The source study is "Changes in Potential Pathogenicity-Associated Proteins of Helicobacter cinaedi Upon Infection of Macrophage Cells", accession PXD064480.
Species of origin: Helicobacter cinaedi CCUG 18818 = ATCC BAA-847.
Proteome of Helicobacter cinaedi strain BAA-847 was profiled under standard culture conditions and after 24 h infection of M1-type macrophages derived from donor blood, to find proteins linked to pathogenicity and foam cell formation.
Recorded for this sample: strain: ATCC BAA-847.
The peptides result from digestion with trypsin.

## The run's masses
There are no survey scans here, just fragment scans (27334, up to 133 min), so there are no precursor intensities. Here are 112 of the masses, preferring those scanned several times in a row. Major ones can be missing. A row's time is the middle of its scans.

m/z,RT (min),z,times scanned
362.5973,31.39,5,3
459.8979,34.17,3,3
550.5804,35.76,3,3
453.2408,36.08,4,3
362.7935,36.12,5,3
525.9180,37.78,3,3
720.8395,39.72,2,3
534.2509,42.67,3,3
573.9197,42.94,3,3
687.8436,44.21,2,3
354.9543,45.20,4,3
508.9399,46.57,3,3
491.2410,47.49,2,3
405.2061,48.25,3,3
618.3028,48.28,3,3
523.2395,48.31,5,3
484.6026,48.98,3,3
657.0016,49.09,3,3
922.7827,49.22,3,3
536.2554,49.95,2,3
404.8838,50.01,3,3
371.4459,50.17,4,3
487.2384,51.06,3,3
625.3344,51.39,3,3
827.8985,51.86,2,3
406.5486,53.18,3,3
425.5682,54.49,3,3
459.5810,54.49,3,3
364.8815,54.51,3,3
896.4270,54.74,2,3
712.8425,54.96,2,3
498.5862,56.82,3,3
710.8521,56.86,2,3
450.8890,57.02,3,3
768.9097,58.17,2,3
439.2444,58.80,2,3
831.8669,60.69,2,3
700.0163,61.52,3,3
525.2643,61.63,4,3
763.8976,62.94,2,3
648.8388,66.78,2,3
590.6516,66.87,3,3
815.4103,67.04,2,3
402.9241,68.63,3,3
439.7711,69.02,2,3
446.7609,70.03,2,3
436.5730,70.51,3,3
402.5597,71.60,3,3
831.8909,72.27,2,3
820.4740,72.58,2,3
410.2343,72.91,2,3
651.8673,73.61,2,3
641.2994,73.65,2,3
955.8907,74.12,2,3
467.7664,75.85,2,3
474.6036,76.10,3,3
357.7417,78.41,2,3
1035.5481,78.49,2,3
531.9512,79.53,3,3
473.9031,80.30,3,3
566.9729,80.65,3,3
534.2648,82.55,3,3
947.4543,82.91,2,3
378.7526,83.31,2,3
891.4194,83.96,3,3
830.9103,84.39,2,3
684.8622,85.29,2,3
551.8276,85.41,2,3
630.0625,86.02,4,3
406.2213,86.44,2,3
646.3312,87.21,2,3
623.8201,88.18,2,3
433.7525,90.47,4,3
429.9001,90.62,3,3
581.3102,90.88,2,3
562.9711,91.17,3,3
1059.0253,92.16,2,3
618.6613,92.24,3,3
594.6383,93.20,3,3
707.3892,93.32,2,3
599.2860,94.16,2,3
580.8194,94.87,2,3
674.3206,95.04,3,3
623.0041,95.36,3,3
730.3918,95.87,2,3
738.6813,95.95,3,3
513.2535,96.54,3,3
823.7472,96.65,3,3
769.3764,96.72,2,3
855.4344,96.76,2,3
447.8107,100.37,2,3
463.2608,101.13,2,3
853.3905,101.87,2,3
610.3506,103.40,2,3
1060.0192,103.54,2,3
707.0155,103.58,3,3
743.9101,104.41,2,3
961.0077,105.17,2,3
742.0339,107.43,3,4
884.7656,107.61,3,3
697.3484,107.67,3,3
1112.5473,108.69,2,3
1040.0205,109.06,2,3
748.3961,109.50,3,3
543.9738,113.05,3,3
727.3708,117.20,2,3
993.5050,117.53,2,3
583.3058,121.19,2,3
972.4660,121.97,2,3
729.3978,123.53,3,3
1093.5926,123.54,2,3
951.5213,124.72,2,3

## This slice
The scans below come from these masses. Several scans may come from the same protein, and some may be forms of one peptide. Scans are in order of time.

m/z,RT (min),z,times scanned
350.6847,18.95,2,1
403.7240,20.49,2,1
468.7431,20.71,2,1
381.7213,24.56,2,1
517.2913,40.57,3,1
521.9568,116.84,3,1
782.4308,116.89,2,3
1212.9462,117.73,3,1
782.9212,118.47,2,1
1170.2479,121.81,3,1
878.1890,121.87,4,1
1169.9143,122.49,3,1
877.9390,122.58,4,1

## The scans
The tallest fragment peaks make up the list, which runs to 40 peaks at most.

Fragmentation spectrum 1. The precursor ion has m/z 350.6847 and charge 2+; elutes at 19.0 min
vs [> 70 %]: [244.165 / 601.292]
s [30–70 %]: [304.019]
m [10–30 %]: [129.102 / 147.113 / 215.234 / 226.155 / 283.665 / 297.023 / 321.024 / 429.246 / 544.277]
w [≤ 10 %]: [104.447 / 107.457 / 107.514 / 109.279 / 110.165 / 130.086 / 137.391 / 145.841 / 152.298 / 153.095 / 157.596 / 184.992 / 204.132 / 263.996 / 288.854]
Shortlist:
- VGDNAPK [confident, 99%]
Annotated peaks: 147.113 is y1 +K, 244.165 is y2 +P, 429.246 is y4 +NA, 544.277 is y5 +D, 601.292 is y6 +G, 130.086 is y1-NH3, 226.155 is y2-H2O, 129.102 is a2

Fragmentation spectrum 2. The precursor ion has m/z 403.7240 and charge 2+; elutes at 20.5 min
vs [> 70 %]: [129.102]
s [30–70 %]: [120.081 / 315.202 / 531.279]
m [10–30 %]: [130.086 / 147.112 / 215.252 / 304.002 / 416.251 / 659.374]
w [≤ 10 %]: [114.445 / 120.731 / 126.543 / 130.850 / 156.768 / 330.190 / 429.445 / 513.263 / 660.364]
Shortlist:
- FKDTPAK [confident, 99%]
Annotated peaks: 147.112 is y1 +K, 315.202 is y3 +PA, 416.251 is y4 +T, 531.279 is y5 +D, 659.374 is y6 +K, 330.190 is y6²⁺, 129.102 is y1-H2O, 130.086 is y1-NH3, 513.263 is y5-H2O, 120.081 is imm F

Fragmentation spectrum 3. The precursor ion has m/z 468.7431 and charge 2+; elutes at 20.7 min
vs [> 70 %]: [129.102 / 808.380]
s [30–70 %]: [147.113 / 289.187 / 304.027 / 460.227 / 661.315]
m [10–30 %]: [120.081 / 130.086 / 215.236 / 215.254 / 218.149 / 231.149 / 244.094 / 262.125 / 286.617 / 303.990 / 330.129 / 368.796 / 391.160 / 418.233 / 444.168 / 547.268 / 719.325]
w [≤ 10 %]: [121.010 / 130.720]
Shortlist:
- KFNEEAAK [confident, 99%]
Annotated peaks: 147.113 is y1 +K, 218.149 is y2 +A, 289.187 is y3 +A, 418.233 is y4 +E, 547.268 is y5 +E, 661.315 is y6 +N, 808.380 is y7 +F, 719.325 is b6, 129.102 is y1-H2O, 130.086 is y1-NH3, 460.227 is parent-NH3²⁺, 244.094 is internal NE, 330.129 is internal EEA, 391.160 is internal FNE, 120.081 is imm F

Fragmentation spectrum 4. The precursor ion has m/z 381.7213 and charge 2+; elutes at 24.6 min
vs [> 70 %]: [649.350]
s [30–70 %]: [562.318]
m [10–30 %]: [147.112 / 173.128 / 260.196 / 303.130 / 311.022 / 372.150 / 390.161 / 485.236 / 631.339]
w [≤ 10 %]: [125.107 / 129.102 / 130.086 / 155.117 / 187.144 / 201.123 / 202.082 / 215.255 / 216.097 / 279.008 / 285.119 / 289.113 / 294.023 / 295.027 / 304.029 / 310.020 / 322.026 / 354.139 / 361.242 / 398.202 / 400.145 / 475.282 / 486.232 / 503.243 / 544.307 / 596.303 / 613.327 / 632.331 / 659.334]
Shortlist:
- LSSNTIK [confident, 99%]
Annotated peaks: 147.112 is y1 +K, 260.196 is y2 +I, 361.242 is y3 +T, 475.282 is y4 +N, 562.318 is y5 +S, 649.350 is y6 +S, 201.123 is b2 +LS, 503.243 is b5 +SNT, 129.102 is y1-H2O, 130.086 is y1-NH3, 544.307 is y5-H2O, 631.339 is y6-H2O, 632.331 is y6-NH3, 485.236 is b5-H2O, 173.128 is a2, 202.082 is internal SN, 216.097 is internal NT, 285.119 is internal SNT-H2O, 289.113 is internal SSN, 303.130 is internal SNT, 390.161 is internal SSNT

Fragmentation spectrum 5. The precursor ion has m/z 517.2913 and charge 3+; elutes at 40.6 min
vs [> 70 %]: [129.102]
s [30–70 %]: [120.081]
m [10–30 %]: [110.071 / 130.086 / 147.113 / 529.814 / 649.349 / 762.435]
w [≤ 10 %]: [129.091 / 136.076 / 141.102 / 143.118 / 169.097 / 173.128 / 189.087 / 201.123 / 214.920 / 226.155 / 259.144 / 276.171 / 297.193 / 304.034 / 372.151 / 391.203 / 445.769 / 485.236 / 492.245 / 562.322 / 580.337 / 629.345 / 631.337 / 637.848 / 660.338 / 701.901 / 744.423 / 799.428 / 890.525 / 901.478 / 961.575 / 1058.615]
Compared with scan 2, this peptide measures about 743.42 Da heavier. Recurring here: scan 2's y1. Shifted by that mass, divided by the ion's charge: scan 2's y3 to 1058.615 (y10 here), y6²⁺ to 701.901 (y13²⁺ here).
Shortlist:
- FKDTPAKLSSNTIK [confident, 99%]
Annotated peaks: 147.113 is y1 +K, 562.322 is y5, 649.349 is y6 +S, 762.435 is y7 +L, 890.525 is y8 +K, 445.769 is y8²⁺, 961.575 is y9 +A, 1058.615 is y10 +P, 529.814 is y10²⁺, 580.337 is y11²⁺ +T, 637.848 is y12²⁺ +D, 701.901 is y13²⁺ +K, 276.171 is b2 +FK, 391.203 is b3 +D, 492.245 is b4 +T, 660.338 is b6 +PA, 129.102 is y1-H2O, 130.086 is y1-NH3, 631.337 is y6-H2O, 744.423 is y7-H2O, 629.345 is y12-NH3²⁺, 259.144 is b2-NH3, 141.102 is internal PA-CO, 169.097 is internal PA, 173.128 is internal LS-CO, 201.123 is internal LS, 297.193 is internal PAK, 120.081 is imm F

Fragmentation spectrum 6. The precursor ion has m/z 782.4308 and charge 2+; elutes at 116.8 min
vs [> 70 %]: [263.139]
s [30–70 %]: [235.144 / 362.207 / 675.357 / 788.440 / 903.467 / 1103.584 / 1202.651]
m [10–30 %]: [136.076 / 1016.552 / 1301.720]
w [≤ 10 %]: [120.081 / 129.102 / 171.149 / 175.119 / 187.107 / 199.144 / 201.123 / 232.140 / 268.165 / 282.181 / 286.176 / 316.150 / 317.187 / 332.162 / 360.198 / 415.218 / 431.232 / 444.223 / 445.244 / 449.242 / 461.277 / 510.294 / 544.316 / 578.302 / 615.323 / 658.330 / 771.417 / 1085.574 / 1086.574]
Shortlist:
- VYVVSLDLPFAQGR [confident, 99%]
Annotated peaks: 175.119 is y1 +R, 232.140 is y2 +G, 360.198 is y3 +Q, 431.232 is y4 +A, 578.302 is y5 +F, 675.357 is y6 +P, 788.440 is y7 +L, 903.467 is y8 +D, 1016.552 is y9 +L, 1103.584 is y10 +S, 1202.651 is y11 +V, 1301.720 is y12 +V, 263.139 is b2 +VY, 362.207 is b3 +V, 461.277 is b4 +V, 658.330 is y6-NH3, 771.417 is y7-NH3, 1085.574 is y10-H2O, 235.144 is a2, 171.149 is internal VV-CO, 187.107 is internal VS, 199.144 is internal VV, 201.123 is internal SL, 268.165 is internal VVS-H2O, 286.176 is internal VVS, 316.150 is internal SLD, 415.218 is internal VSLD, 444.223 is internal PFAQ, 449.242 is internal YVVS, 120.081 is imm F, 136.076 is imm Y, 1086.574 is y10-H2O M+1

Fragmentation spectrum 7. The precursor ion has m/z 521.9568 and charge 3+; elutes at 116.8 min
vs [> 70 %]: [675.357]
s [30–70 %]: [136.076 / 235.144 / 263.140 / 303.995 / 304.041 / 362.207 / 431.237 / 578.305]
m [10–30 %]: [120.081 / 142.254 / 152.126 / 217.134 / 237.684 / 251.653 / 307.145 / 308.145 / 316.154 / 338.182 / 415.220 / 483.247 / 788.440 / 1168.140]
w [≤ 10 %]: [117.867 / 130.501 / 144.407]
The same neutral mass as scan 6, in a different charge state and at about the same time. Shared peaks include scan 6's b2, b3, y4, y5, y6 and y7.
Shortlist:
- VYVVSLDLPFAQGR [probable, 90%]
Annotated peaks: 431.237 is y4, 578.305 is y5 +F, 675.357 is y6 +P, 338.182 is y6²⁺, 788.440 is y7 +L, 263.140 is b2 +VY, 362.207 is b3 +V, 235.144 is a2, 415.220 is internal VSLD, 120.081 is imm F, 136.076 is imm Y

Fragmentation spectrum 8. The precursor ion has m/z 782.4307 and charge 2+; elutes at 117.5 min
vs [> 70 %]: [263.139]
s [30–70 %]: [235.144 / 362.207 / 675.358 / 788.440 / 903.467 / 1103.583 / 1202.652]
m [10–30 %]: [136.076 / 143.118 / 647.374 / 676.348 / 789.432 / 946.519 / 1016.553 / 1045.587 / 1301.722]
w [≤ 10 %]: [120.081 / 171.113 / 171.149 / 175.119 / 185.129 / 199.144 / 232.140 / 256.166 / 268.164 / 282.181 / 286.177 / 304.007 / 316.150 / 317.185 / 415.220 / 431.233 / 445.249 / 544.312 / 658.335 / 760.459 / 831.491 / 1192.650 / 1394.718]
Same precursor as scan 6. The peaks in common include scan 6's y4, y6, y7, y8, y9, y10, y11 and y12.
Shortlist:
- VYVVSLDLPFAQGR [confident, 99%]
Annotated peaks: 175.119 is y1 +R, 232.140 is y2 +G, 431.233 is y4 +AQ, 675.358 is y6 +PF, 788.440 is y7 +L, 903.467 is y8 +D, 1016.553 is y9 +L, 1103.583 is y10 +S, 1202.652 is y11 +V, 1301.722 is y12 +V, 263.139 is b2 +VY, 362.207 is b3 +V, 658.335 is y6-NH3, 235.144 is a2, 171.149 is internal VV-CO, 199.144 is internal VV, 268.164 is internal VVS-H2O, 286.177 is internal VVS, 316.150 is internal SLD, 415.220 is internal VSLD, 120.081 is imm F, 136.076 is imm Y

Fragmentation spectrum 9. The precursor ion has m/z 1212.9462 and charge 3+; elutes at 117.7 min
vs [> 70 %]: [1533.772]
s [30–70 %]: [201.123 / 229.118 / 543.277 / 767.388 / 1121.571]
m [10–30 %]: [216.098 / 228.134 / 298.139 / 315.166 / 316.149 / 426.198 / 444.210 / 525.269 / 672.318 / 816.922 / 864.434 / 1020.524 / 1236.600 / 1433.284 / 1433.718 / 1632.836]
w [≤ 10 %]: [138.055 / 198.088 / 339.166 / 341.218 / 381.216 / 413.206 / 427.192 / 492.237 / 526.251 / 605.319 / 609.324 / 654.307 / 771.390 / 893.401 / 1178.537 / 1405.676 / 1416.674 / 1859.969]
Shortlist:
- DLSQVEVGGASESYQIINIVPSLDTGVC[+57.0215]ATQTRK via the M+1 peak [likely, 65%]
- DLSQVEVGGASESYQ[+0.9840]IINIVPSLDTGVC[+57.0215]ATQTRK [unlikely, 15%]
- DLSQVEVGGASESYQIIN[+0.9840]IVPSLDTGVC[+57.0215]ATQTRK [unlikely, 5%]
Annotated peaks for the first candidate: 864.434 is y7, 1020.524 is y9 +GV, 1121.571 is y10 +T, 1236.600 is y11 +D, 1533.772 is y14 +PSL, 767.388 is y14²⁺, 1632.836 is y15 +V, 816.922 is y15²⁺, 1859.969 is y17 +NI, 229.118 is b2 +DL, 316.149 is b3 +S, 444.210 is b4 +Q, 543.277 is b5 +V, 672.318 is b6 +E, 771.390 is b7 +V, 298.139 is b3-H2O, 426.198 is b4-H2O, 525.269 is b5-H2O, 526.251 is b5-NH3, 654.307 is b6-H2O, 201.123 is a2, 198.088 is internal SQ-H2O, 216.098 is internal SQ, 228.134 is internal QV, 315.166 is internal SQV, 341.218 is internal IIN, 413.206 is internal PSLD

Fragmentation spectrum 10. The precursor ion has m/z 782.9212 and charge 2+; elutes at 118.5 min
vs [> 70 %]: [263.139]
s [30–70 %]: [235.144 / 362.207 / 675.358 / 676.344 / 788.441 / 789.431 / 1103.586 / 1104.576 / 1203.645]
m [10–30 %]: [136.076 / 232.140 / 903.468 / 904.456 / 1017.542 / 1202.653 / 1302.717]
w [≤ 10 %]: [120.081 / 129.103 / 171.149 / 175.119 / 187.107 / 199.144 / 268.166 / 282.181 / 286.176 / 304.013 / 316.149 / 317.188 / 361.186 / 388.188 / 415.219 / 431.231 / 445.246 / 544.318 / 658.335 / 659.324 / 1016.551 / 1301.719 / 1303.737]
Compared with scan 7, this peptide measures about 0.98 Da heavier. The peaks in common include scan 7's b2 and b3. Shifted by that mass: that scan's y6 to 676.344, y7 to 789.431.
Shortlist:
- VYVVSLDLPFAQ[+0.9840]GR [confident, 98%]
Annotated peaks: 175.119 is y1 +R, 232.140 is y2 +G, 361.186 is y3 +Q[+0.9840], 676.344 is y6 +PFA, 789.431 is y7 +L, 904.456 is y8 +D, 1017.542 is y9 +L, 1104.576 is y10 +S, 1203.645 is y11 +V, 1302.717 is y12 +V, 263.139 is b2 +VY, 362.207 is b3 +V, 659.324 is y6-NH3, 235.144 is a2, 171.149 is internal VV-CO, 187.107 is internal VS, 199.144 is internal VV, 268.166 is internal VVS-H2O, 286.176 is internal VVS, 415.219 is internal VSLD, 120.081 is imm F, 136.076 is imm Y

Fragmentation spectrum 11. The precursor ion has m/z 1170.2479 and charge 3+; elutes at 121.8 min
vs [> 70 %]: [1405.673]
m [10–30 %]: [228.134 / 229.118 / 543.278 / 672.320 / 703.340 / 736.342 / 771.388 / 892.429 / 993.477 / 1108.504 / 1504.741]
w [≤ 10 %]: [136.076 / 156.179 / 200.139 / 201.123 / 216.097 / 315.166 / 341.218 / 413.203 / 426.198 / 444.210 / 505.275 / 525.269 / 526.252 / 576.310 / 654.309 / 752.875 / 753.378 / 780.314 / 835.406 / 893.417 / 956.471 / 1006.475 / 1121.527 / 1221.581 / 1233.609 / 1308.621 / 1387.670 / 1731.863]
Shortlist:
- DLSQVEVGGASESYQIINIVPSLDTGVC[+57.0215]ATQTR via the M+1 peak [probable, 95%]
Annotated peaks: 505.275 is y4, 576.310 is y5 +A, 736.342 is y6 +C[+57.0215], 835.406 is y7 +V, 892.429 is y8 +G, 993.477 is y9 +T, 1108.504 is y10 +D, 1221.581 is y11 +L, 1308.621 is y12 +S, 1405.673 is y13 +P, 703.340 is y13²⁺, 1504.741 is y14 +V, 752.875 is y14²⁺, 1731.863 is y16 +NI, 229.118 is b2 +DL, 444.210 is b4 +SQ, 543.278 is b5 +V, 672.320 is b6 +E, 771.388 is b7 +V, 956.471 is b10 +GGA, 1387.670 is y13-H2O, 426.198 is b4-H2O, 525.269 is b5-H2O, 526.252 is b5-NH3, 654.309 is b6-H2O, 753.378 is b7-H2O, 201.123 is a2, 200.139 is internal QV-CO, 216.097 is internal SQ, 228.134 is internal QV, 315.166 is internal SQV, 341.218 is internal IIN, 413.203 is internal PSLD, 136.076 is imm Y

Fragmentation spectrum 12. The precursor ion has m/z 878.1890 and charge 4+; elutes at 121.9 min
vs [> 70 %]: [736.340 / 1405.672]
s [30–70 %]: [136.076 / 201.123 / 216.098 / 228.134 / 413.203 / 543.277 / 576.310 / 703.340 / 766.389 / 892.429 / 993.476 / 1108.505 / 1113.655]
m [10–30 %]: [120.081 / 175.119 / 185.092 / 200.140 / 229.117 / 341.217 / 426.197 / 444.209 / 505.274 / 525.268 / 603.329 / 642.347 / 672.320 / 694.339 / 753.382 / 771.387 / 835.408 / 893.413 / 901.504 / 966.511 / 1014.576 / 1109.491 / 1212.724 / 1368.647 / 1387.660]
Shortlist:
- DLSQVEVGGASESYQIINIVPSLDTGVC[+57.0215]ATQTR via the M+2 peak [probable, 85%]
Annotated peaks: 175.119 is y1 +R, 505.274 is y4 +TQT, 576.310 is y5 +A, 736.340 is y6 +C[+57.0215], 835.408 is y7 +V, 892.429 is y8 +G, 993.476 is y9 +T, 1108.505 is y10 +D, 1405.672 is y13 +PSL, 703.340 is y13²⁺, 229.117 is b2 +DL, 444.209 is b4 +SQ, 543.277 is b5 +V, 672.320 is b6 +E, 771.387 is b7 +V, 1387.660 is y13-H2O, 694.339 is y13-H2O²⁺, 426.197 is b4-H2O, 525.268 is b5-H2O, 753.382 is b7-H2O, 201.123 is a2, 185.092 is internal PS, 200.140 is internal QV-CO, 216.098 is internal SQ, 228.134 is internal QV, 341.217 is internal IIN, 413.203 is internal PSLD, 136.076 is imm Y

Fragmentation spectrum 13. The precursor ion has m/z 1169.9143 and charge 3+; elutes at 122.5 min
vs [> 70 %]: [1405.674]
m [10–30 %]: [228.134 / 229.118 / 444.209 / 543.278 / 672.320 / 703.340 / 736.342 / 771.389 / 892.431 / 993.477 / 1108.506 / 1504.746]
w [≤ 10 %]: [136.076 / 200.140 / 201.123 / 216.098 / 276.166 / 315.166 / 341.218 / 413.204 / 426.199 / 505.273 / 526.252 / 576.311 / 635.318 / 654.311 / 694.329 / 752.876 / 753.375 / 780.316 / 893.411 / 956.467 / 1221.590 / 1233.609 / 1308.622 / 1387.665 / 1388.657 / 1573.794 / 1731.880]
Shortlist:
- DLSQVEVGGASESYQIINIVPSLDTGVC[+57.0215]ATQTR [confident, 99%]
Annotated peaks: 276.166 is y2 +TR, 505.273 is y4 +TQ, 576.311 is y5 +A, 736.342 is y6 +C[+57.0215], 892.431 is y8 +GV, 993.477 is y9 +T, 1108.506 is y10 +D, 1221.590 is y11 +L, 1308.622 is y12 +S, 1405.674 is y13 +P, 703.340 is y13²⁺, 1504.746 is y14 +V, 752.876 is y14²⁺, 1731.880 is y16 +NI, 229.118 is b2 +DL, 444.209 is b4 +SQ, 543.278 is b5 +V, 672.320 is b6 +E, 771.389 is b7 +V, 956.467 is b10 +GGA, 1387.665 is y13-H2O, 1388.657 is y13-NH3, 694.329 is y13-H2O²⁺, 426.199 is b4-H2O, 526.252 is b5-NH3, 654.311 is b6-H2O, 753.375 is b7-H2O, 201.123 is a2, 200.140 is internal QV-CO, 216.098 is internal SQ, 228.134 is internal QV, 315.166 is internal SQV, 341.218 is internal IIN, 413.204 is internal PSLD, 136.076 is imm Y

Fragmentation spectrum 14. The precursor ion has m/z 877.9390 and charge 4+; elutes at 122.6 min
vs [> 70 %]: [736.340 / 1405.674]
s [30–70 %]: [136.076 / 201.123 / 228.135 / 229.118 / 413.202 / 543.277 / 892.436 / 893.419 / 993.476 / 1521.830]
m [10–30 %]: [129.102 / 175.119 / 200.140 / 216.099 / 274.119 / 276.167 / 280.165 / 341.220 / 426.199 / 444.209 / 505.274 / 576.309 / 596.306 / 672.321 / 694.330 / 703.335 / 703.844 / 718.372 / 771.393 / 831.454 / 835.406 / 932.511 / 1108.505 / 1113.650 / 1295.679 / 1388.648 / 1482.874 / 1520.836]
Shortlist:
- DLSQVEVGGASESYQIINIVPSLDTGVC[+57.0215]ATQTR via the M+1 peak [probable, 90%]
Annotated peaks: 175.119 is y1 +R, 276.167 is y2 +T, 505.274 is y4 +TQ, 576.309 is y5 +A, 736.340 is y6 +C[+57.0215], 835.406 is y7 +V, 892.436 is y8 +G, 993.476 is y9 +T, 1108.505 is y10 +D, 1405.674 is y13 +PSL, 703.335 is y13²⁺, 229.118 is b2 +DL, 444.209 is b4 +SQ, 543.277 is b5 +V, 672.321 is b6 +E, 771.393 is b7 +V, 1388.648 is y13-NH3, 694.330 is y13-H2O²⁺, 426.199 is b4-H2O, 201.123 is a2, 200.140 is internal QV-CO, 216.099 is internal SQ, 228.135 is internal QV, 341.220 is internal IIN, 413.202 is internal PSLD, 136.076 is imm Y

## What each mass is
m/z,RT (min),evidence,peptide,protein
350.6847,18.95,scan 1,VGDNAPK,tpx
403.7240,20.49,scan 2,FKDTPAK,tpx
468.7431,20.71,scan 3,KFNEEAAK,tpx
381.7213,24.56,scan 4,LSSNTIK,tpx
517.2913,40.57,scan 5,FKDTPAKLSSNTIK,tpx
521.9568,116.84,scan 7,VYVVSLDLPFAQGR,tpx
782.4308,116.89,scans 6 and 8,VYVVSLDLPFAQGR,tpx
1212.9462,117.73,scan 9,DLSQVEVGGASESYQIINIVPSLDTGVC[+57.0215]ATQTRK via the M+1 peak (uncertain),tpx
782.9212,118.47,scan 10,VYVVSLDLPFAQ[+0.9840]GR,tpx
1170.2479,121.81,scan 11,DLSQVEVGGASESYQIINIVPSLDTGVC[+57.0215]ATQTR via the M+1 peak,tpx
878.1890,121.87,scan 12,DLSQVEVGGASESYQIINIVPSLDTGVC[+57.0215]ATQTR via the M+2 peak,tpx
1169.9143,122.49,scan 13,DLSQVEVGGASESYQIINIVPSLDTGVC[+57.0215]ATQTR,tpx
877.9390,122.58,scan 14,DLSQVEVGGASESYQIINIVPSLDTGVC[+57.0215]ATQTR via the M+1 peak,tpx

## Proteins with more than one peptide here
- Scans 1, 2, 3, 4, 5, 6, 7, 8, 9, 10, 11, 12, 13 and 14: 8 peptides of Thiol peroxidase (tpx, A0AAI8MN53). These scans cover residues 5-25, 32-72 and 78-91 of its 165 residues.